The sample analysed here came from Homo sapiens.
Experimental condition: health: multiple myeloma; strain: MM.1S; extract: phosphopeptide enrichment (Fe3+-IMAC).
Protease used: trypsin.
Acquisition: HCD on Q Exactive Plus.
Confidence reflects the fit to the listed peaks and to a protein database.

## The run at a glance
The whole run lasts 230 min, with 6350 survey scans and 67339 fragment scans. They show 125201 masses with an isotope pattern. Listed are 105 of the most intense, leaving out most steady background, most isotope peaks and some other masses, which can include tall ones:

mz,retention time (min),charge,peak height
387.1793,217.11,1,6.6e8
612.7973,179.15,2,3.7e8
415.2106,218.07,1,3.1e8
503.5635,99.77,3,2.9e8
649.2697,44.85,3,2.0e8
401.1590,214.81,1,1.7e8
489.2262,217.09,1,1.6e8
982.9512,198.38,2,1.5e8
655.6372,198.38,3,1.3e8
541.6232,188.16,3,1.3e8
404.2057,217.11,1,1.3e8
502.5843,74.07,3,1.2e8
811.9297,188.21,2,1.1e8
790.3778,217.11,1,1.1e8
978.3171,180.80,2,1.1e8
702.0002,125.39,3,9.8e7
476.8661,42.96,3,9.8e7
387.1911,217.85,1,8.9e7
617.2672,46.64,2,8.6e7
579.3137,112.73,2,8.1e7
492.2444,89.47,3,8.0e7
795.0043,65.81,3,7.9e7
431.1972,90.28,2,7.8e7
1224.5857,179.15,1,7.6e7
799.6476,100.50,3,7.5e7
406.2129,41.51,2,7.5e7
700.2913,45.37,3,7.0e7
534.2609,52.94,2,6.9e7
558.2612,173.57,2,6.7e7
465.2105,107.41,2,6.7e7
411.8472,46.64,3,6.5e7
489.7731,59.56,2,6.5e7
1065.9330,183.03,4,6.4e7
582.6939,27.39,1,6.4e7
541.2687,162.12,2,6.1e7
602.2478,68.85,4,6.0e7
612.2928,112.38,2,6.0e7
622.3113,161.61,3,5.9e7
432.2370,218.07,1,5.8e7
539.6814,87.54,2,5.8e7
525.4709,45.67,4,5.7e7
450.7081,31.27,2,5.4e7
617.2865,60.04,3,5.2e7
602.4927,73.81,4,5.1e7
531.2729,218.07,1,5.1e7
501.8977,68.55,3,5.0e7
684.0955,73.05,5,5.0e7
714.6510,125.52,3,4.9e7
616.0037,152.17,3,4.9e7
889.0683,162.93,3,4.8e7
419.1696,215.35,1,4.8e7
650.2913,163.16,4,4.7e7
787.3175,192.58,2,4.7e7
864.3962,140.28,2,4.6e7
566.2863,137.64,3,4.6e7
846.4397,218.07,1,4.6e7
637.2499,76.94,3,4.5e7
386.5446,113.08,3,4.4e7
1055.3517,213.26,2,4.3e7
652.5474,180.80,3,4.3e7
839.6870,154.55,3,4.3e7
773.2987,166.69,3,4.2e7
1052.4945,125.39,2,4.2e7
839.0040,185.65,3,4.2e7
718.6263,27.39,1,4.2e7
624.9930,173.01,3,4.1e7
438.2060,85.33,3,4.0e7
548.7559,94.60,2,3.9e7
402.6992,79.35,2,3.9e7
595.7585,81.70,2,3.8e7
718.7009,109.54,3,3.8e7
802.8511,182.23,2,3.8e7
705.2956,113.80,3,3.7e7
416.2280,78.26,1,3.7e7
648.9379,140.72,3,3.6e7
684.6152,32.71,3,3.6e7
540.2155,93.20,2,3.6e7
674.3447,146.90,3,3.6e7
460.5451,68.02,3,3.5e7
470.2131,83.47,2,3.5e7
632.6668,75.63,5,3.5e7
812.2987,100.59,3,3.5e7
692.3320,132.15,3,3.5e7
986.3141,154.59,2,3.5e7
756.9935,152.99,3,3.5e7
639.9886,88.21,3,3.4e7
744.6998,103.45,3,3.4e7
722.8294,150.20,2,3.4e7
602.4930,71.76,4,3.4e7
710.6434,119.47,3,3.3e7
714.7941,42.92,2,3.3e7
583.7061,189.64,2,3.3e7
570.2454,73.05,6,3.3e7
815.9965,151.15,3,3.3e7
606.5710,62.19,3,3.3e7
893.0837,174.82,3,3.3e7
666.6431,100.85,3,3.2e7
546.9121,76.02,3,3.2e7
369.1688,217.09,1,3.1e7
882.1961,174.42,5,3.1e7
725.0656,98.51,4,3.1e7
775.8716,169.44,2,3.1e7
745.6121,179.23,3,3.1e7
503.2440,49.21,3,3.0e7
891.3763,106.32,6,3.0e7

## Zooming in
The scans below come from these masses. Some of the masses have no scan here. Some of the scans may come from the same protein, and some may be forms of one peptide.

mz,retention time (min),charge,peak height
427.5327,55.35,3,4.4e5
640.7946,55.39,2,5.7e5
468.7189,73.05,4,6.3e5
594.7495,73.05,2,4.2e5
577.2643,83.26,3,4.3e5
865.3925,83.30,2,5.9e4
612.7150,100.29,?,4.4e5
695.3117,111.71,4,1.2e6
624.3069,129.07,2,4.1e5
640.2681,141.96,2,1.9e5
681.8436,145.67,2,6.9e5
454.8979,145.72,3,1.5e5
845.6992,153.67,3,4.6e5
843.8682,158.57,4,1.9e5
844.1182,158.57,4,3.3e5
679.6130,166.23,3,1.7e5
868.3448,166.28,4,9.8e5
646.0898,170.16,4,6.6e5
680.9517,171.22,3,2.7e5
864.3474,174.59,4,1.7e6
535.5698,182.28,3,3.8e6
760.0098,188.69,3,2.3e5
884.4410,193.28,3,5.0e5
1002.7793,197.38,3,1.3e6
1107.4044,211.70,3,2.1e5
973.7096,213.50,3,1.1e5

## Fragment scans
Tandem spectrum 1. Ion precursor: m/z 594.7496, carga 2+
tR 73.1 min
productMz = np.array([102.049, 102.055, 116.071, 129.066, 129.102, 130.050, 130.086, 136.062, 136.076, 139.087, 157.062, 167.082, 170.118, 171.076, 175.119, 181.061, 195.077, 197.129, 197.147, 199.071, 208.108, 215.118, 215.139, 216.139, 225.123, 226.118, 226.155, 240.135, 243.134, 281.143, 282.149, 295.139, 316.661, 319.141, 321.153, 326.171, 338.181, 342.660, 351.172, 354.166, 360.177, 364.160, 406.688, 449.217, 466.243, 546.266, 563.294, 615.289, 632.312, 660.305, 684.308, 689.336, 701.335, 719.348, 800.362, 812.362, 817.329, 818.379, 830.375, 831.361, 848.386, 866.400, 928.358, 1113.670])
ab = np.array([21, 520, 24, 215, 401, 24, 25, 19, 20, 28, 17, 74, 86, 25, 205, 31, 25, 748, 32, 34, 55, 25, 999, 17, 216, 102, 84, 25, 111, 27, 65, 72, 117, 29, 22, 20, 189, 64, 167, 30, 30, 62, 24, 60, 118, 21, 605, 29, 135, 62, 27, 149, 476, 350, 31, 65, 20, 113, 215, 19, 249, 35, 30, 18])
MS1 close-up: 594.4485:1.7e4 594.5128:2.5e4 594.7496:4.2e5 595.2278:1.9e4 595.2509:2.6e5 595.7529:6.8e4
Interpreted peaks:
  175.119 y1
  338.181 y2
  466.243 y3
  563.294 y4
  282.149 y4++
  817.329 y6
  243.134 b2
  321.153 y2-NH3
  449.217 y3-NH3
  546.266 y4-NH3
  632.312 y5-H3PO4
  316.661 y5-H3PO4++
  719.348 y6-H3PO4
  360.177 y6-H3PO4++
  848.386 y7-H3PO4
  928.358 y7-H2O
  225.123 b2-H2O
  354.166 b3-H2O
  102.055 a1
  215.139 a2
  226.118 internal PQ
  136.076 imm(Y)
Top candidate: EIESS[+79.9663]PQYR, 0.98
Source protein: Ataxin-2-like protein (ATXN2L, Q8WWM7)

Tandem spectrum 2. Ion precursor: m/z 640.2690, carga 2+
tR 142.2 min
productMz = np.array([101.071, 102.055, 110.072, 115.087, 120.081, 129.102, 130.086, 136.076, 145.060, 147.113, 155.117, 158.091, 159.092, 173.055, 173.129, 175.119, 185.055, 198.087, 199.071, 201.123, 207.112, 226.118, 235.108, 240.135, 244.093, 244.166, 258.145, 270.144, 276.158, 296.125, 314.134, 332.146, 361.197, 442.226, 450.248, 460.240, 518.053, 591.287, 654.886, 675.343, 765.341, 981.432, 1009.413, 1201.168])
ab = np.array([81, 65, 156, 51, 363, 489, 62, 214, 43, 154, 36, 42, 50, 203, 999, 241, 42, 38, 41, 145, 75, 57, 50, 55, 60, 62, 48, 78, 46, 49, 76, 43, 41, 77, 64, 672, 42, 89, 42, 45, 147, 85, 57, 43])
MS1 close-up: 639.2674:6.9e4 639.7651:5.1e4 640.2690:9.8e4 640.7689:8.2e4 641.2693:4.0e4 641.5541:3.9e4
Interpreted peaks:
  147.113 y1
  276.158 y2
  460.240 y4
  591.287 y5
  765.341 y7
  201.123 b2
  129.102 y1-H2O
  130.086 y1-NH3
  258.145 y2-H2O
  442.226 y4-H2O
  981.432 y9-H3PO4
  270.144 b3-H3PO4
  173.129 a2
  207.112 internal FS-CO
  235.108 internal FS
  296.125 internal PSE-H2O
  314.134 internal PSE
  102.055 imm(E)
  120.081 imm(F)
Top candidate: TVS[+79.9663]FSSMPSEK, 0.98
Source protein: Inactive phospholipase C-like protein 1 (PLCL1, Q15111)

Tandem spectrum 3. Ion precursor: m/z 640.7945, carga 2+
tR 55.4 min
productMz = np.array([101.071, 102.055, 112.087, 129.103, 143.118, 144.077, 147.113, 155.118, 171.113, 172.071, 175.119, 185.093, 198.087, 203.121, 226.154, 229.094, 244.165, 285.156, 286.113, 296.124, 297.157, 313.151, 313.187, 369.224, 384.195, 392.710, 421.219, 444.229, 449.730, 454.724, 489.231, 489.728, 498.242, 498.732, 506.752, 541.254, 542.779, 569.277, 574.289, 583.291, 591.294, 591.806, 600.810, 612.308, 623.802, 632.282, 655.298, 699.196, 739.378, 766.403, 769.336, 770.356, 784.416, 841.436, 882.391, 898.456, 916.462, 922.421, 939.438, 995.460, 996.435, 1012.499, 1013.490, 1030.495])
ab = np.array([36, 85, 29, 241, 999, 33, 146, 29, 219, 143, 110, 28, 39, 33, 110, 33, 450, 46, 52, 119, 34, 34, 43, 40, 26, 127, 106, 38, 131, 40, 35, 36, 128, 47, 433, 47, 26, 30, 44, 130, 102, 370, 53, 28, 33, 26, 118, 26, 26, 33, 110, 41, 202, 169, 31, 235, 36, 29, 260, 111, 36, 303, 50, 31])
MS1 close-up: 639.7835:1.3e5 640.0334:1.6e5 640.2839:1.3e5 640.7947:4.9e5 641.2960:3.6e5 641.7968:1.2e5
Interpreted peaks:
  147.113 y1
  244.165 y2
  882.391 y7
  996.435 y9
  171.113 b2
  285.156 b3
  739.378 b8
  129.103 y1-H2O
  226.154 y2-H2O
  313.187 y3-H3PO4
  444.229 y4-H3PO4
  784.416 y7-H3PO4
  392.710 y7-H3PO4++
  841.436 y8-H3PO4
  421.219 y8-H3PO4++
  898.456 y9-H3PO4
  449.730 y9-H3PO4++
  1012.499 y10-H3PO4
  506.752 y10-H3PO4++
  939.438 b10-H3PO4
  143.118 a2
  591.806 precursor-H3PO4++
  632.282 precursor-NH3++
  144.077 internal NG-CO
  172.071 internal NG
  185.093 internal PS
  229.094 internal NGG
  112.087 imm(R-NH3)
Top candidate: GINGGPSRMS[+79.9663]PK, 0.98
Source protein: Ataxin-2-like protein (ATXN2L, Q8WWM7)

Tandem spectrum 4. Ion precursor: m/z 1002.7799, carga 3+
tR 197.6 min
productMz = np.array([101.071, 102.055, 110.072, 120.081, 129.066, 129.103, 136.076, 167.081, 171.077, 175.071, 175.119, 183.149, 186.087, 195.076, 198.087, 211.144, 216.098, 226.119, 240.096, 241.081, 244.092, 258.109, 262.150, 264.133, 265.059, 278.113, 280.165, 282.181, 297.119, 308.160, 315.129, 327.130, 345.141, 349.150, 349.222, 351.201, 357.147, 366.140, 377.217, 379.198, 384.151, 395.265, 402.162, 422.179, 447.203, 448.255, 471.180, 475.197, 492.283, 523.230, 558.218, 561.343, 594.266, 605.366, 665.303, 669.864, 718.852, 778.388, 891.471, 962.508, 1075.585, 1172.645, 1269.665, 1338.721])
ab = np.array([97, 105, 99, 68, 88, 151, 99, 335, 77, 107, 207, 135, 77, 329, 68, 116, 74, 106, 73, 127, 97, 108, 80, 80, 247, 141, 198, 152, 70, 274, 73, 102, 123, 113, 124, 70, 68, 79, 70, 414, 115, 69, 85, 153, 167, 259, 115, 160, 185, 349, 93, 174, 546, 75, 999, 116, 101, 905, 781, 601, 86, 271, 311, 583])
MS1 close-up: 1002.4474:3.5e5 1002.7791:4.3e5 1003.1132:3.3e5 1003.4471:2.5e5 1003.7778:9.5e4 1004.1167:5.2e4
Interpreted peaks: none
Top candidate: unidentified

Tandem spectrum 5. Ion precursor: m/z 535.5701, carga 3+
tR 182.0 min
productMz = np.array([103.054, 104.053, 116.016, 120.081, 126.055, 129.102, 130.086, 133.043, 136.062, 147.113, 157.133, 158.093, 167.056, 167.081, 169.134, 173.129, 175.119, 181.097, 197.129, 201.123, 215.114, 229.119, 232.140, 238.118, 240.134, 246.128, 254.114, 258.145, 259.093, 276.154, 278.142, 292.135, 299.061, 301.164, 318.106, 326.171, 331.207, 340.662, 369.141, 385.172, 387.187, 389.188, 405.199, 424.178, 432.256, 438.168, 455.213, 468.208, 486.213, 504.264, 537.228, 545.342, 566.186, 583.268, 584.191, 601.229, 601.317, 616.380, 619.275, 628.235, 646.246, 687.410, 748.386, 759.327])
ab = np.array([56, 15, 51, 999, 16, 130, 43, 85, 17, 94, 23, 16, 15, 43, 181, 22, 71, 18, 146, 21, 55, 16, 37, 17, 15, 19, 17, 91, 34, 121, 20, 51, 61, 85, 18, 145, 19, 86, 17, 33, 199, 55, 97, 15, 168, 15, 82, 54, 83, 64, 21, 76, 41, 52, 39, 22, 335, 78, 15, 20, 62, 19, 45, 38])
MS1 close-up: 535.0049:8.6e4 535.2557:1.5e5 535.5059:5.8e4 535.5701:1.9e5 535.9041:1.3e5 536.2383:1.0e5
Interpreted peaks:
  147.113 y1
  276.154 y2
  405.199 y3
  504.264 y4
  601.317 y5
  301.164 y5++
  748.386 y6
  584.191 b5
  129.102 y1-H2O
  130.086 y1-NH3
  258.145 y2-H2O
  387.187 y3-H2O
  385.172 b4-H3PO4
  566.186 b5-H2O
  646.246 b6-H3PO4
  759.327 b7-H3PO4
  169.134 internal PV-CO
  197.129 internal PV
  201.123 internal VE-CO
  229.119 internal VE
  259.093 internal EE
  326.171 internal PVE
  455.213 internal PVEE
  120.081 imm(F)
  133.043 imm(C(cam))
Top candidate: VDS[+79.9663]TTC[+57.0215]LFPVEEK, 0.65; else VDST[+79.9663]TC[+57.0215]LFPVEEK, 0.20; else VDSTT[+79.9663]C[+57.0215]LFPVEEK, 0.10
These differ only in where the modification sits.
Source protein: Glutamine--fructose-6-phosphate aminotransferase [isomerizing] 1 (GFPT1, Q06210)

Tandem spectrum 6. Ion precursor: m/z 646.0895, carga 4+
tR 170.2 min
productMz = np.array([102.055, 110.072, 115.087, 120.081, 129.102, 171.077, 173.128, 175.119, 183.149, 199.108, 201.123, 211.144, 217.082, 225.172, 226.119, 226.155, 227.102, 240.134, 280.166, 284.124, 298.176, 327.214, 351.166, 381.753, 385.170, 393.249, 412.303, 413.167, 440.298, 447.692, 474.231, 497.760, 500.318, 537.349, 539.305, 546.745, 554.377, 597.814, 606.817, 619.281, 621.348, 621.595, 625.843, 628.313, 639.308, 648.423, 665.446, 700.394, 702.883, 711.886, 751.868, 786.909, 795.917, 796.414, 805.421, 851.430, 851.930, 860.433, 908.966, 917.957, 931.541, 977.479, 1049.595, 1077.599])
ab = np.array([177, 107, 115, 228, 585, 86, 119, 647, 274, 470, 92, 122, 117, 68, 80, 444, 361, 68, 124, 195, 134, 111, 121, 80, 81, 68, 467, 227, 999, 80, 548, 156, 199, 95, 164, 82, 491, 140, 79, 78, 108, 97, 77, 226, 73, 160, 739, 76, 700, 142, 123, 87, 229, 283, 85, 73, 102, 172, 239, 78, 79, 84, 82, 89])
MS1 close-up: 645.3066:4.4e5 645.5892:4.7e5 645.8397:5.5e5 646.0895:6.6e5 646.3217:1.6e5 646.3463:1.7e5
Interpreted peaks:
  175.119 y1
  474.231 y4
  447.692 y7++
  546.745 y9++
  751.868 y13++
  327.214 b3
  440.298 b4
  537.349 b5
  665.446 b6
  381.753 b7++
  1077.599 b10
  539.305 b10++
  497.760 y9-H3PO4++
  597.814 y11-H3PO4++
  702.883 y13-H3PO4++
  795.917 y15-H3PO4++
  860.433 y16-H3PO4++
  908.966 y17-H3PO4++
  648.423 b6-NH3
  931.541 b9-NH3
  412.303 a4
  173.128 internal LS-CO
  183.149 internal LP-CO
  199.108 internal PT
  201.123 internal LS
  211.144 internal LP
  226.155 internal PK
  227.102 internal PE
  280.166 internal PLS-H2O
  284.124 internal PEG
  298.176 internal PLS
  413.167 internal PEGE
  102.055 imm(E)
  796.414 y15-H3PO4++ iso1
Top candidate: RLGLPKPEGEPLSLPTPRS[+79.9663]PSDR at M+2, 0.90; else RLGLPKPEGEPLSLPT[+79.9663]PRSPSDR at M+2, 0.05
These differ only in where the modification sits.
Source protein: [F-actin]-monooxygenase MICAL3 (MICAL3, Q7RTP6)

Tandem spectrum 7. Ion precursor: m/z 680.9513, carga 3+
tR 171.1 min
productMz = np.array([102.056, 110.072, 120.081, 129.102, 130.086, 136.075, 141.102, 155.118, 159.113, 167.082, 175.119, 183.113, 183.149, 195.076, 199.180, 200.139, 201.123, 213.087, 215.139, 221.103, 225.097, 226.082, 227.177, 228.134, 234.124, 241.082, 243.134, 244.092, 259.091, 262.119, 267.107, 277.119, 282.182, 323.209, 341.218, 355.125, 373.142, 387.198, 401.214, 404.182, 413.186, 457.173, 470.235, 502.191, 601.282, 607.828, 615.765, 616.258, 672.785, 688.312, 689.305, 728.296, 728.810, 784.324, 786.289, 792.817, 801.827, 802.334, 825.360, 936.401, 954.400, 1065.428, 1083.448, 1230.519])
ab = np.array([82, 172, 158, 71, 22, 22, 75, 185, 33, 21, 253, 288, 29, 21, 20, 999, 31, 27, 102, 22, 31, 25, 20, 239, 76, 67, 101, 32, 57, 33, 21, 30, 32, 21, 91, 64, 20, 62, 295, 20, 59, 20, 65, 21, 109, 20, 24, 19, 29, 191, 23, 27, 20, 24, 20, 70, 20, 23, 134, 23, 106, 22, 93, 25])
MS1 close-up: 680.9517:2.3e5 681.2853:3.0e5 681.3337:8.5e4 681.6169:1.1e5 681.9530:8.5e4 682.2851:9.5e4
Interpreted peaks:
  175.119 y1
  401.214 y3
  786.289 y6
  228.134 b2
  341.218 b3
  470.235 y4-H3PO4
  601.282 y5-H3PO4
  688.312 y6-H3PO4
  825.360 y7-H3PO4
  413.186 y7-H3PO4++
  1083.448 y9-H3PO4
  1230.519 y10-H3PO4
  615.765 y10-H3PO4++
  672.785 y11-H3PO4++
  801.827 y13-H3PO4++
  323.209 b3-H2O
  728.810 b12-NH3++
  200.139 a2
  199.180 internal LL-CO
  215.139 internal LE-CO
  225.097 internal HS
  226.082 internal EN-H2O
  227.177 internal LL
  234.124 internal NF-CO
  241.082 internal EE-H2O
  243.134 internal LE
  244.092 internal EN
  259.091 internal EE
  262.119 internal NF
  267.107 internal EH
  277.119 internal FE
  102.056 imm(E)
  110.072 imm(H)
  120.081 imm(F)
  802.334 y13-H3PO4++ iso1
Top candidate: NLLEENFEEHSMS[+79.9663]PER, 0.99
Source protein: Breast cancer type 1 susceptibility protein (BRCA1, P38398)

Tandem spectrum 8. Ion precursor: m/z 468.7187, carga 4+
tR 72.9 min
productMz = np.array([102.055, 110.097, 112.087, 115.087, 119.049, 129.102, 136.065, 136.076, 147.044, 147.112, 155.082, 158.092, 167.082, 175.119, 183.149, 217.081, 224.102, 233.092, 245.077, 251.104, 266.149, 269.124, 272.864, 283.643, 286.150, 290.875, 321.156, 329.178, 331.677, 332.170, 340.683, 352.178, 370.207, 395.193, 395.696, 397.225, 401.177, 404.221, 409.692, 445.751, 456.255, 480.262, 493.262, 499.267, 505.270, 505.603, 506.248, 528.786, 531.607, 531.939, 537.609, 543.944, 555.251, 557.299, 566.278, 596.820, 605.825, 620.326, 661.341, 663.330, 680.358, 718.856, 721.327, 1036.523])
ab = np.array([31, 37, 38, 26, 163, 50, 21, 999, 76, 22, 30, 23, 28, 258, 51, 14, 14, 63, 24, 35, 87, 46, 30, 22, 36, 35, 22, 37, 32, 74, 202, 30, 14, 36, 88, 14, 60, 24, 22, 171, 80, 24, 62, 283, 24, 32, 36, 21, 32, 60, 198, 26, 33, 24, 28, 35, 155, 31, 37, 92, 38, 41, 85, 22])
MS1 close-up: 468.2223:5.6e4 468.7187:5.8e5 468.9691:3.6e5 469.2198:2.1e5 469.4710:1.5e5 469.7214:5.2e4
Interpreted peaks:
  175.119 y1
  680.358 y5
  340.683 y5++
  397.225 y6++
  445.751 y7++
  158.092 y1-NH3
  566.278 y4-NH3
  283.643 y4-NH3++
  663.330 y5-NH3
  331.677 y5-H2O++
  332.170 y5-NH3++
  480.262 y8-H3PO4++
  528.786 y9-H3PO4++
  557.299 y10-H3PO4++
  605.825 y11-H3PO4++
  251.104 a2
  155.082 internal PG
  217.081 internal DE-CO
  245.077 internal DE
  286.150 internal ER
  401.177 internal DER
  506.248 internal PHRD
  102.055 imm(E)
  112.087 imm(R-NH3)
  136.076 imm(Y)
Top candidate: YDERPGPS[+79.9663]PLPHRDR, 0.99
Source protein: U1 small nuclear ribonucleoprotein 70 kDa (SNRNP70, P08621)

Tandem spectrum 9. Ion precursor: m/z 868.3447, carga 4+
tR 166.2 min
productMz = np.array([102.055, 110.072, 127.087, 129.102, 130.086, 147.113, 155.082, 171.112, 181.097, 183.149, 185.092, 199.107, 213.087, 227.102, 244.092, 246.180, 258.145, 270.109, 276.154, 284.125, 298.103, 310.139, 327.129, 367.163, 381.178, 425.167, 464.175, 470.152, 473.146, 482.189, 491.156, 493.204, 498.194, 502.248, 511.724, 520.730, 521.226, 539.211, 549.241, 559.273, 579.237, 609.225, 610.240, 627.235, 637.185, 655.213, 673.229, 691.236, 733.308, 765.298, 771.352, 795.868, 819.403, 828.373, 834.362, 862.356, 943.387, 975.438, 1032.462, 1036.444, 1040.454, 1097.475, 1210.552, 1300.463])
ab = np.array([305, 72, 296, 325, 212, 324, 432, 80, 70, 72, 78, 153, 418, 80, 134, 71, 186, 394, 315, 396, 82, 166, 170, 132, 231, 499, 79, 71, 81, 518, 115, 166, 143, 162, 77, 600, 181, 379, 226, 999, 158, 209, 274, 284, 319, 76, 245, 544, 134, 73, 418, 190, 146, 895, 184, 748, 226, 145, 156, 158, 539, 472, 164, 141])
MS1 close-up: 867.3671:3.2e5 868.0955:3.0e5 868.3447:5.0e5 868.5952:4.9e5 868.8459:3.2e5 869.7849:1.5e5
Interpreted peaks:
  147.113 y1
  276.154 y2
  502.248 y4
  559.273 y5
  771.352 y7
  828.373 y8
  1040.454 y10
  520.730 y10++
  1097.475 y11
  549.241 y11++
  1210.552 y12
  795.868 y16++
  491.156 b6
  691.236 b8
  129.102 y1-H2O
  130.086 y1-NH3
  258.145 y2-H2O
  511.724 y10-H2O++
  473.146 b6-H2O
  498.194 b7-CH4SO
  627.235 b8-CH4SO
  673.229 b8-H2O
  127.087 internal GP-CO
  155.082 internal GP
  171.112 internal LG
  185.092 internal PD-CO
  199.107 internal EP-CO
  213.087 internal PD
  227.102 internal EP
  244.092 internal AGD
  270.109 internal DGP
  284.125 internal DAP
  310.139 internal PPD
  327.129 internal GPDG
  367.163 internal DGPP
  381.178 internal DAPP
  425.167 internal PPDD
  482.189 internal PPDDG
  539.211 internal PDGPDG
  579.237 internal PPDDGP
  637.185 internal PS[+79.9663]EAGD
  102.055 imm(E)
Top candidate: GGGGDM[+15.9949]AEPS[+79.9663]EAGDAPPDDGPPGELGPDGPDGPEEK at M+1, 0.90
Source protein: U1 small nuclear ribonucleoprotein 70 kDa (SNRNP70, P08621)

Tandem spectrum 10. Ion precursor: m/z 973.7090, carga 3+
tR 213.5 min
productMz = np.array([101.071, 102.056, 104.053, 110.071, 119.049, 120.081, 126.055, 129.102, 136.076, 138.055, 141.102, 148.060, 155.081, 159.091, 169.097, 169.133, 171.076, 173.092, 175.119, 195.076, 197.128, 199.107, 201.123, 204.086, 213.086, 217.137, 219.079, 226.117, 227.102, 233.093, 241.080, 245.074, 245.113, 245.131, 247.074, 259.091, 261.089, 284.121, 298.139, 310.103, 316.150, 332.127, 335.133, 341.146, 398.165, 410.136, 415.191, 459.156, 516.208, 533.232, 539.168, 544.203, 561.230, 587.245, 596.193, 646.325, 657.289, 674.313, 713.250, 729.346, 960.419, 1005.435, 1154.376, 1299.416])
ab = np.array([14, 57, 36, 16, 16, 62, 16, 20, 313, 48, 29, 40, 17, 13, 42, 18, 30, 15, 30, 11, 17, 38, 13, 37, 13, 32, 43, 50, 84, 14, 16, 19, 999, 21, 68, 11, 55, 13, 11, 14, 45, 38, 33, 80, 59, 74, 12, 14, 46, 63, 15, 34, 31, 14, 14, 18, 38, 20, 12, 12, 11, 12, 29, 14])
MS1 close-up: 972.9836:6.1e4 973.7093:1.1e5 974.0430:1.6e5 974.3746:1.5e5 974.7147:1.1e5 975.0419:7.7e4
Interpreted peaks:
  148.060 y1
  245.113 y2
  316.150 y3
  247.074 b2
  410.136 b3
  227.102 y2-H2O
  298.139 y3-H2O
  1154.376 b11-H3PO4
  219.079 a2
  141.102 internal AP-CO
  169.097 internal AP
  217.137 internal LM-CO
  233.093 internal ME-CO
  245.131 internal LM
  261.089 internal ME
  332.127 internal MEA
  335.133 internal NGY
  341.146 internal PEN
  398.165 internal PENG
  561.230 internal PENGY
  674.313 internal PENGYL
  102.056 imm(E)
  104.053 imm(M)
  136.076 imm(Y)
Top candidate: DMYMES[+79.9663]EGGDGYLAPENGYLMEAAPE, 0.25; else DMYMESEGGDGYLAPENGY[+79.9663]LMEAAPE, 0.20; else DMYMESEGGDGY[+79.9663]LAPENGYLMEAAPE, 0.15
These differ only in where the modification sits.
Source protein: U1 small nuclear ribonucleoprotein 70 kDa (SNRNP70, P08621), if the peptide is right

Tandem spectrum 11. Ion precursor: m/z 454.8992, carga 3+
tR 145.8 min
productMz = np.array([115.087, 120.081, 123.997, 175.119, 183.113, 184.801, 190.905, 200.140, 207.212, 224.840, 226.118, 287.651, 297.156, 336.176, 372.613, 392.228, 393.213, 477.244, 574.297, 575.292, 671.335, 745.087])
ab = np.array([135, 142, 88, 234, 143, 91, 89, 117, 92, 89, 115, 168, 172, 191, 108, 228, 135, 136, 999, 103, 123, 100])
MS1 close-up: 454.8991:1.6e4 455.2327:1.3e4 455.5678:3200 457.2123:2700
Interpreted peaks:
  175.119 y1
  477.244 y4
  574.297 y5
  287.651 y5++
  671.335 y6
  336.176 y6++
  297.156 b3-H3PO4
  200.140 a2
  226.118 internal PQ
Top candidate: QVS[+79.9663]LIAPPQSSR, 0.90
Source protein: Isoform 6 of Zinc finger protein 64 (ZFP64, Q9NTW7-4) (or a close relative)

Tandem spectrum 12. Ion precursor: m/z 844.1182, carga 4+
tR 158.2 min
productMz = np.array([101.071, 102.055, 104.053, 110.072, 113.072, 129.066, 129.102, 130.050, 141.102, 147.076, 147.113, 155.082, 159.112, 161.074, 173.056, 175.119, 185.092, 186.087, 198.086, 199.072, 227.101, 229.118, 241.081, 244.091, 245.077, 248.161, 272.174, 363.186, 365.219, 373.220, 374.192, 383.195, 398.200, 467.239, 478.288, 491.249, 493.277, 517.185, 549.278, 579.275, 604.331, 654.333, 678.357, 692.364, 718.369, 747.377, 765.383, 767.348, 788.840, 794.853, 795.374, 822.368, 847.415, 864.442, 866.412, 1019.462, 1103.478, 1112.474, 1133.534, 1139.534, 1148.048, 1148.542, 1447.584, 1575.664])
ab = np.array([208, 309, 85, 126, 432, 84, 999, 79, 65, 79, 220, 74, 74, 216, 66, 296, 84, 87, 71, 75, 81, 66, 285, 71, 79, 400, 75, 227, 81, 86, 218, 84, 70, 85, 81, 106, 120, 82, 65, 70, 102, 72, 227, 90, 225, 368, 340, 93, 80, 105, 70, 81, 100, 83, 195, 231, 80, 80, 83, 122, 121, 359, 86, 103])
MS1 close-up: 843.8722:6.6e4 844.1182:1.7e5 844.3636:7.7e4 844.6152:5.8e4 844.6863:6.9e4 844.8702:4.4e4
Interpreted peaks:
  147.113 y1
  248.161 y2
  363.186 y3
  491.249 y4
  604.331 y5
  718.369 y6
  847.415 y7
  1019.462 y9
  866.412 b9
  1139.534 b12
  129.102 y1-H2O
  1447.584 y13-H3PO4
  1575.664 y14-H3PO4
  161.074 a2
  365.219 internal PPGL
  493.277 internal PPGLQ
  101.071 imm(Q)
  102.055 imm(E)
  104.053 imm(M)
Top candidate: GMPPGLQGQSVSSGSSEIKS[+79.9663]DDEGDENLQDTK at M+1, 0.35; else GMPPGLQGQSVS[+79.9663]SGSSEIKSDDEGDENLQDTK at M+1, 0.15; else GMPPGLQGQSVSS[+79.9663]GSSEIKSDDEGDENLQDTK at M+1, 0.10; else GMPPGLQGQSVSSGS[+79.9663]SEIKSDDEGDENLQDTK at M+1, 0.10
These differ only in where the modification sits.
Source protein: Transcription factor 4 (TCF4, P15884), if the peptide is right

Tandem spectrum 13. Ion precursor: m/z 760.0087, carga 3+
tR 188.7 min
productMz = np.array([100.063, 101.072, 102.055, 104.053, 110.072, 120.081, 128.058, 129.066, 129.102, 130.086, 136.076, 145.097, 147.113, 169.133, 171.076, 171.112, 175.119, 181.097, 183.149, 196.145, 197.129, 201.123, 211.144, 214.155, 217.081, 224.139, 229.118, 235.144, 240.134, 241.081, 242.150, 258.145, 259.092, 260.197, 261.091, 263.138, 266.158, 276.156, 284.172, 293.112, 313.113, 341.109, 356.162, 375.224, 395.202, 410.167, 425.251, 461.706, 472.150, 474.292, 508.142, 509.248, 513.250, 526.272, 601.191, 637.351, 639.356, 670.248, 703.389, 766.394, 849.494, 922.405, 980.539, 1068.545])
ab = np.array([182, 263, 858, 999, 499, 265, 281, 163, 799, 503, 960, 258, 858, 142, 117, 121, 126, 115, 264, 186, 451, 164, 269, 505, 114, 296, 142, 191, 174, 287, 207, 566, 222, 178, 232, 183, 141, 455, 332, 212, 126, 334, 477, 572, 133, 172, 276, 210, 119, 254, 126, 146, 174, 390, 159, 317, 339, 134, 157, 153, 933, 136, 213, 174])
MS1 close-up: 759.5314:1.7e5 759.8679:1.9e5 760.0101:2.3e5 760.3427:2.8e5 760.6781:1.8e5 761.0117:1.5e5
Interpreted peaks:
  147.113 y1
  284.172 y2
  526.272 y4
  639.356 y5
  849.494 y7
  425.251 y7++
  980.539 y8
  242.150 b2
  129.102 y1-H2O
  130.086 y1-NH3
  395.202 y3-NH3
  509.248 y4-NH3
  224.139 b2-H2O
  356.162 b3-NH3
  513.250 b5-H3PO4
  101.072 a1
  214.155 a2
  703.389 internal PLINQH
  102.055 imm(E)
  104.053 imm(M)
  110.072 imm(H)
Top candidate: QLMAS[+79.9663]PSQDMEMPLINQHK, 0.85
Source protein: Tyrosine-protein kinase transmembrane receptor ROR2 (ROR2, Q01974)

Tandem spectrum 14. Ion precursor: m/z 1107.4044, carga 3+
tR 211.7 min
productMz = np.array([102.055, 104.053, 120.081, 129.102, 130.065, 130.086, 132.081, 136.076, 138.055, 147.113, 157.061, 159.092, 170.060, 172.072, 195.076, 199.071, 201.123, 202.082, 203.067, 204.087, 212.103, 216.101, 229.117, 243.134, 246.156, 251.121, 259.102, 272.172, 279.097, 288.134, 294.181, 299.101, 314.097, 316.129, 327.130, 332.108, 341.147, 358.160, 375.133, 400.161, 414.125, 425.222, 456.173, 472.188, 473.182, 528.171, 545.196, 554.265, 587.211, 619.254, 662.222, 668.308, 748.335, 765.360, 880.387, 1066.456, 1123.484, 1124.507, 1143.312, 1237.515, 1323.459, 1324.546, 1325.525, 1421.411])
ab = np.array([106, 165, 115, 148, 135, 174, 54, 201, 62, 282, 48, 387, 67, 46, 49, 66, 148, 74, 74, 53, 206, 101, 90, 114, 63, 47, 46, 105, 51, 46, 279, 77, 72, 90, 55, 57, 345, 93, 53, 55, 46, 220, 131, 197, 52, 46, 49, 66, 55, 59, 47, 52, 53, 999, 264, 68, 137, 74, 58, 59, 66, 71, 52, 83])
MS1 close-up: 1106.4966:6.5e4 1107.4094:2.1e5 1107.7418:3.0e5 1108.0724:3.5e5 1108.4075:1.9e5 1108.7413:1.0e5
Interpreted peaks:
  147.113 y1
  294.181 y2
  425.222 y3
  554.265 y4
  668.308 y5
  765.360 y6
  880.387 y7
  1066.456 y8
  1123.484 y9
  1237.515 y10
  1324.546 y11
  316.129 b2
  545.196 b5
  1143.312 b10
  1421.411 b12
  129.102 y1-H2O
  130.086 y1-NH3
  748.335 y6-NH3
  1323.459 b12-H3PO4
  288.134 a2
  172.072 internal NG
  201.123 internal DL-CO
  202.082 internal SN
  203.067 internal DS
  212.103 internal PN
  229.117 internal DL
  243.134 internal LE
  259.102 internal SNG
  279.097 internal DY
  314.097 internal ESD-H2O
  327.130 internal DPN
  332.108 internal ESD
  341.147 internal PNE
  358.160 internal DLE
  375.133 internal NEM
  456.173 internal DPNE
  472.188 internal PNEM
  619.254 internal PNEMF
  102.055 imm(E)
  104.053 imm(M)
  120.081 imm(F)
  136.076 imm(Y)
  159.092 imm(W)
Top candidate: WEGGDSNS[+79.9663]DDYDLESDMSNGWDPNEMFK, 0.65; else WEGGDS[+79.9663]NSDDYDLESDMSNGWDPNEMFK, 0.30
These differ only in where the modification sits.
Source protein: Ataxin-2-like protein (ATXN2L, Q8WWM7)

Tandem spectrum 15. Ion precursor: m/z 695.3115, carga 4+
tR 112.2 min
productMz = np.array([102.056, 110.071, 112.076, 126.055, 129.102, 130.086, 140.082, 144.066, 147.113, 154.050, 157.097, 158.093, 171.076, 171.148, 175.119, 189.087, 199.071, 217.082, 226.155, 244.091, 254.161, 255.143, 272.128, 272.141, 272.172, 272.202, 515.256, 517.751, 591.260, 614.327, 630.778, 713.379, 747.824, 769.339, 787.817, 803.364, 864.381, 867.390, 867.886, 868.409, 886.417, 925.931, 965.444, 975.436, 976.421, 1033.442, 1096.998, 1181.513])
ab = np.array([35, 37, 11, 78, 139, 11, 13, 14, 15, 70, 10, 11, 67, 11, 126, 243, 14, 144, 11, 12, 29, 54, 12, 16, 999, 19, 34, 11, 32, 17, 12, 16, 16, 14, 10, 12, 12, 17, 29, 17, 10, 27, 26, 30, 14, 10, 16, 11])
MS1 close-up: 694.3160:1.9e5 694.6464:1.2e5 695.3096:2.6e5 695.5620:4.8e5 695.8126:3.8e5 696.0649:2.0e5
Interpreted peaks:
  175.119 y1
  272.172 y2
  515.256 y5
  614.327 y6
  217.082 b2
  975.436 b9
  158.093 y1-NH3
  254.161 y2-H2O
  255.143 y2-NH3
  199.071 b2-H2O
  1181.513 b11-H3PO4
  591.260 b11-H3PO4++
  747.824 b14-H3PO4++
  787.817 b14-H2O++
  189.087 a2
  129.102 internal VG-CO
  157.097 internal VG
  244.091 internal GAD
  102.056 imm(E)
  110.071 imm(H)
Top candidate: SESGTDLREHS[+79.9663]PSESEKEVVGADPR, 0.80
Source protein: Transcriptional repressor NF-X1 (NFX1, Q12986), if the peptide is right

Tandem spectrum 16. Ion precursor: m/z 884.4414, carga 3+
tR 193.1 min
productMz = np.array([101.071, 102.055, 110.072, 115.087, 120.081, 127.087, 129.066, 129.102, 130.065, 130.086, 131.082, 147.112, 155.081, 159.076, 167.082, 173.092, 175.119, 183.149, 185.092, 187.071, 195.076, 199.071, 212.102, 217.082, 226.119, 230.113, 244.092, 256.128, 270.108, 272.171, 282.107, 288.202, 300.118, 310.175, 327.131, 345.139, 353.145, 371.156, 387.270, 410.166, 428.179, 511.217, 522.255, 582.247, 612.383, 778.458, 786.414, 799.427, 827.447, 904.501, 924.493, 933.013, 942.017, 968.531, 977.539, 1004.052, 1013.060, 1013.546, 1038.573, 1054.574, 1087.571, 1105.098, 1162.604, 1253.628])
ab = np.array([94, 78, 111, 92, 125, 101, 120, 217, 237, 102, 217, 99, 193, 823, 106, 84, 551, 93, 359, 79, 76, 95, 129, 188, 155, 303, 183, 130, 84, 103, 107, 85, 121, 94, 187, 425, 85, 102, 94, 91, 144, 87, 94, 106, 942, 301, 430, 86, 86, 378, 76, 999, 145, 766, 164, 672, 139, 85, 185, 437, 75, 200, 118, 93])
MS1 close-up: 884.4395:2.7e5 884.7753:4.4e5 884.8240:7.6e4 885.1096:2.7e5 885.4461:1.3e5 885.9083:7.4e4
Interpreted peaks:
  175.119 y1
  288.202 y2
  387.270 y3
  612.383 y6
  159.076 b2
  230.113 b3
  345.139 b4
  778.458 y8-H3PO4
  1038.573 y10-H3PO4
  799.427 y14-H3PO4++
  904.501 y16-H3PO4++
  933.013 y17-H3PO4++
  968.531 y18-H3PO4++
  1004.052 y19-H3PO4++
  1054.574 y20-H3PO4++
  1105.098 y21-H3PO4++
  1162.604 y22-H3PO4++
  212.102 b3-H2O
  327.131 b4-H2O
  428.179 b5-H2O
  131.082 a2
  127.087 internal GP-CO
  129.066 internal GA
  155.081 internal GP
  173.092 internal TA
  187.071 internal AD
  199.071 internal DT-H2O
  217.082 internal DT
  226.119 internal AGP
  244.092 internal GAD
  101.071 imm(Q)
  120.081 imm(F)
Top candidate: TGADTTAAGPLFQQRPYPS[+79.9663]PGAVLR, 0.99
Source protein: Polyglutamine-binding protein 1 (PQBP1, O60828)

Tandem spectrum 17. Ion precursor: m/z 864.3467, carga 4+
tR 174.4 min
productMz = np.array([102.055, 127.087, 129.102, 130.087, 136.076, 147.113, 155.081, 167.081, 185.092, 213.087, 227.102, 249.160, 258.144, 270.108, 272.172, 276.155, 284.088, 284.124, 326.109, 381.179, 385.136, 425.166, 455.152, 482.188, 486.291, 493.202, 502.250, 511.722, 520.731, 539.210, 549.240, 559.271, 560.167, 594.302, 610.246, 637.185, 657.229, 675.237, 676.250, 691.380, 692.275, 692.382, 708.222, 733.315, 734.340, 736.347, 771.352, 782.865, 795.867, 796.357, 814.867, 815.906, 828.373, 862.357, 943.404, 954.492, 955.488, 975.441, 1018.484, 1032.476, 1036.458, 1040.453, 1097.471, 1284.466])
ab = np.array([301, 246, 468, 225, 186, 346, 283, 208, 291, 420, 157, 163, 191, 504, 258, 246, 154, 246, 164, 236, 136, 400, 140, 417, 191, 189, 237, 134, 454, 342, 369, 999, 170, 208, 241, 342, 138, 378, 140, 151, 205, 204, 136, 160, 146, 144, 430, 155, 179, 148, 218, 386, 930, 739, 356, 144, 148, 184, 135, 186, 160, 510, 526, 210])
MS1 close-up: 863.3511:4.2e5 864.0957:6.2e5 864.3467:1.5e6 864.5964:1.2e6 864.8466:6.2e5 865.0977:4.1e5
Interpreted peaks:
  147.113 y1
  276.155 y2
  502.250 y4
  559.271 y5
  771.352 y7
  828.373 y8
  943.404 y9
  1040.453 y10
  520.731 y10++
  1097.471 y11
  549.240 y11++
  795.867 y16++
  1036.458 y21++
  675.237 b8
  129.102 y1-H2O
  130.087 y1-NH3
  258.144 y2-H2O
  511.722 y10-H2O++
  326.109 b5-H2O
  657.229 b8-H2O
  127.087 internal GP-CO
  155.081 internal GP
  185.092 internal PD-CO
  213.087 internal PD
  227.102 internal EP
  270.108 internal DGP
  284.124 internal DAP
  381.179 internal DAPP
  385.136 internal PDDG
  425.166 internal PPDD
  482.188 internal PPDDG
  539.210 internal PDGPDG
  637.185 internal PS[+79.9663]EAGD
  102.055 imm(E)
Top candidate: GGGGDMAEPS[+79.9663]EAGDAPPDDGPPGELGPDGPDGPEEK at M+1, 0.90
Source protein: U1 small nuclear ribonucleoprotein 70 kDa (SNRNP70, P08621)

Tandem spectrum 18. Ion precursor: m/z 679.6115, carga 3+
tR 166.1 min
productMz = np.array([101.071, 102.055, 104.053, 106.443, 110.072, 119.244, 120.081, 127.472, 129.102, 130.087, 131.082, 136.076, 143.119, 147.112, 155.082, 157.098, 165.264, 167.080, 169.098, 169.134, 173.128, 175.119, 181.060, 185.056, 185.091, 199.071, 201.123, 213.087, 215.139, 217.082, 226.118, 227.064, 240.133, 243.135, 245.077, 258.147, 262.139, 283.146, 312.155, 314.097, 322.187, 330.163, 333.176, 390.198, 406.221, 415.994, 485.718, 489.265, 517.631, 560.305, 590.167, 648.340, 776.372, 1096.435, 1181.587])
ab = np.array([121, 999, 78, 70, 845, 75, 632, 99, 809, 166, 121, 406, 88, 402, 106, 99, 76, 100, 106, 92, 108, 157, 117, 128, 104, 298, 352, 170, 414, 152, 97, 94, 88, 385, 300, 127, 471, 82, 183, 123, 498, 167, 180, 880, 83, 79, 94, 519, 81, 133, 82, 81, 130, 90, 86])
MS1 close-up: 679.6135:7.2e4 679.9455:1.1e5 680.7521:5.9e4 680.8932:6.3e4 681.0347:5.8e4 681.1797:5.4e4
Interpreted peaks:
  147.112 y1
  262.139 y2
  333.176 y3
  390.198 y4
  489.265 y5
  560.305 y6
  776.372 y8
  243.135 b2
  330.163 b3
  129.102 y1-H2O
  130.087 y1-NH3
  312.155 b3-H2O
  215.139 a2
  102.055 imm(E)
  136.076 imm(Y)
Top candidate: LESLYS[+79.9663]DEEDESAVGADK, 0.70; else LESLY[+79.9663]SDEEDESAVGADK, 0.15; else LESLYSDEEDES[+79.9663]AVGADK, 0.10; else LES[+79.9663]LYSDEEDESAVGADK, 0.05
These differ only in where the modification sits.
Source protein: Solute carrier family 12 member 4 (SLC12A4, Q9UP95)

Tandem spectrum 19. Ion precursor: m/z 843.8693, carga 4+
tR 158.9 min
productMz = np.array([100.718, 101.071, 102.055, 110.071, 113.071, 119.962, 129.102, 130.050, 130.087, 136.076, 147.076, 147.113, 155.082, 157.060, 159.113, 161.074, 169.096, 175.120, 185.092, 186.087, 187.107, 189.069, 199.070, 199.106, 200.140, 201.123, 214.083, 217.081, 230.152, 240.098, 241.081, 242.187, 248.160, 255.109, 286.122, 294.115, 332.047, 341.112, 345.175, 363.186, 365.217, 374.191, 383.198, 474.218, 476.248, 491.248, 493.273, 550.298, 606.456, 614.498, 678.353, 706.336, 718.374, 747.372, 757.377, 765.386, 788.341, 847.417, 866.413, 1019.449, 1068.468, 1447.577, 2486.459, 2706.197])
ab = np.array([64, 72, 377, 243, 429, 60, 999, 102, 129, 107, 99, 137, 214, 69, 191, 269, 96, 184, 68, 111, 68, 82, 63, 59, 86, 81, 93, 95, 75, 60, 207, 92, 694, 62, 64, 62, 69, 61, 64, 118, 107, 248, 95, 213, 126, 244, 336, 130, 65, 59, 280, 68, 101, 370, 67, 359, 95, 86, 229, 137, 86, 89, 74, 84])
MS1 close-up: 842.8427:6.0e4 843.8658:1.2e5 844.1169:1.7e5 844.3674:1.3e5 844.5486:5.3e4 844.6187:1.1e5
Interpreted peaks:
  147.113 y1
  248.160 y2
  363.186 y3
  491.248 y4
  718.374 y6
  847.417 y7
  189.069 b2
  286.122 b3
  866.413 b9
  129.102 y1-H2O
  130.087 y1-NH3
  230.152 y2-H2O
  345.175 y3-H2O
  474.218 y4-NH3
  1447.577 y13-H3PO4
  788.341 y14-H3PO4++
  1068.468 y20-H3PO4++
  161.074 a2
  365.217 internal PPGL
  550.298 internal PPGLQG
  101.071 imm(Q)
  102.055 imm(E)
Top candidate: GMPPGLQGQSVSSGSSEIKS[+79.9663]DDEGDENLQDTK, 0.75
Source protein: Transcription factor 4 (TCF4, P15884), if the peptide is right

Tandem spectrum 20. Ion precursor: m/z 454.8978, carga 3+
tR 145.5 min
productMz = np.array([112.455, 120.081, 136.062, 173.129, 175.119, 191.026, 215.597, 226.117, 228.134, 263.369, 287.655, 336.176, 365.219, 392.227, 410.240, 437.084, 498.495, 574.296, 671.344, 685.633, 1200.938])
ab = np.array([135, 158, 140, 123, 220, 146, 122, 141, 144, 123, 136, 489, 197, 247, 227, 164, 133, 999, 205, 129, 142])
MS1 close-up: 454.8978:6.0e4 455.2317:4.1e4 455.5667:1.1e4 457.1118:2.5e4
The same precursor as scan 11 and at about the same time. The peaks in common include that scan's y1, y5, y5++, y6 and y6++.
Interpreted peaks:
  175.119 y1
  574.296 y5
  287.655 y5++
  671.344 y6
  336.176 y6++
  228.134 b2
  410.240 b4-H3PO4
  226.117 internal PQ
Top candidate: QVS[+79.9663]LIAPPQSSR, 0.90
Source protein: Isoform 6 of Zinc finger protein 64 (ZFP64, Q9NTW7-4) (or a close relative)

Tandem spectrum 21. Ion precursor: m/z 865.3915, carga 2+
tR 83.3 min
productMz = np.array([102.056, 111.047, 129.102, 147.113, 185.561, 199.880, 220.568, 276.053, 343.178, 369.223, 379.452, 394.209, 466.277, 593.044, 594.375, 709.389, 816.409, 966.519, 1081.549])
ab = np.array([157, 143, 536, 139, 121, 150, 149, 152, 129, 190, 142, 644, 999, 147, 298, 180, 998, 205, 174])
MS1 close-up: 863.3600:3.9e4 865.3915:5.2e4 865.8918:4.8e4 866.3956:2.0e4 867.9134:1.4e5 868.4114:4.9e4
Interpreted peaks:
  369.223 y3
  466.277 y4
  594.375 y5
  709.389 y6
  966.519 y8
  1081.549 y9
  816.409 precursor-H3PO4++
  102.056 imm(E)
Top candidate: [-17.0265]-QQS[+79.9663]IEDKEDKPPPR, 0.90
Source protein: Protein PRRC2B (PRRC2B, Q5JSZ5)

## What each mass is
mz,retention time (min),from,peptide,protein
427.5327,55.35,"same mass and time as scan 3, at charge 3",GINGGPSRMS[+79.9663]PK,ATXN2L
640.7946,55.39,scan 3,GINGGPSRMS[+79.9663]PK,ATXN2L
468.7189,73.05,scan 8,YDERPGPS[+79.9663]PLPHRDR,SNRNP70
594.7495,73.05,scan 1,EIESS[+79.9663]PQYR,ATXN2L
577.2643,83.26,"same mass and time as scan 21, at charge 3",[-17.0265]-QQS[+79.9663]IEDKEDKPPPR,PRRC2B
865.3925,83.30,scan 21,[-17.0265]-QQS[+79.9663]IEDKEDKPPPR,PRRC2B
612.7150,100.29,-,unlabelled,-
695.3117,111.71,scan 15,SESGTDLREHS[+79.9663]PSESEKEVVGADPR (uncertain),"NFX1, if the peptide is right"
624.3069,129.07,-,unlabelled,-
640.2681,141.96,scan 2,TVS[+79.9663]FSSMPSEK,PLCL1
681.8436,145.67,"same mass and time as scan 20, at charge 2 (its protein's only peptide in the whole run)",QVS[+79.9663]LIAPPQSSR,ZFP64 (or a close relative) (rests on one peptide)
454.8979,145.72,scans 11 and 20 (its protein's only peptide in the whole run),QVS[+79.9663]LIAPPQSSR,ZFP64 (or a close relative) (rests on one peptide)
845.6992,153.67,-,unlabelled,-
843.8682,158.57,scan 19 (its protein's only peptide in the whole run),GMPPGLQGQSVSSGSSEIKS[+79.9663]DDEGDENLQDTK (uncertain),"TCF4, if the peptide is right (rests on one peptide)"
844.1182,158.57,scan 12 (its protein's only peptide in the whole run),GMPPGLQGQSVSSGSSEIKS[+79.9663]DDEGDENLQDTK at M+1 (only a guess),"TCF4, if the peptide is right (rests on one peptide)"
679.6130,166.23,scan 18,LESLYS[+79.9663]DEEDESAVGADK (site uncertain),SLC12A4
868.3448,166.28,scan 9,GGGGDM[+15.9949]AEPS[+79.9663]EAGDAPPDDGPPGELGPDGPDGPEEK at M+1,SNRNP70
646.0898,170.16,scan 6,RLGLPKPEGEPLSLPTPRS[+79.9663]PSDR at M+2 (site uncertain),MICAL3
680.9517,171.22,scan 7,NLLEENFEEHSMS[+79.9663]PER,BRCA1
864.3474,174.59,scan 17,GGGGDMAEPS[+79.9663]EAGDAPPDDGPPGELGPDGPDGPEEK at M+1,SNRNP70
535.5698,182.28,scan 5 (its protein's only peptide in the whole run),VDS[+79.9663]TTC[+57.0215]LFPVEEK (site uncertain),GFPT1 (rests on one peptide)
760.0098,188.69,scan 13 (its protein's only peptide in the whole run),QLMAS[+79.9663]PSQDMEMPLINQHK,ROR2 (rests on one peptide)
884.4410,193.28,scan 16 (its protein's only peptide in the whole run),TGADTTAAGPLFQQRPYPS[+79.9663]PGAVLR,PQBP1 (rests on one peptide)
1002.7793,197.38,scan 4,unlabelled,-
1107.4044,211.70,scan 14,WEGGDSNS[+79.9663]DDYDLESDMSNGWDPNEMFK (site uncertain),ATXN2L
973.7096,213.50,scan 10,DMYMES[+79.9663]EGGDGYLAPENGYLMEAAPE (only a guess),"SNRNP70, if the peptide is right"

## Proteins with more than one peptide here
- Scans 1, 3 and 14: 3 peptides of Ataxin-2-like protein (ATXN2L, Q8WWM7). These scans cover residues 231-258, 302-310 and 400-411 of its 1075 residues.
- Scans 8, 9 and 17: 2 peptides of U1 small nuclear ribonucleoprotein 70 kDa (SNRNP70, P08621). These scans cover residues 219-233 and 311-346 of its 437 residues. Scan 10 may belong here too.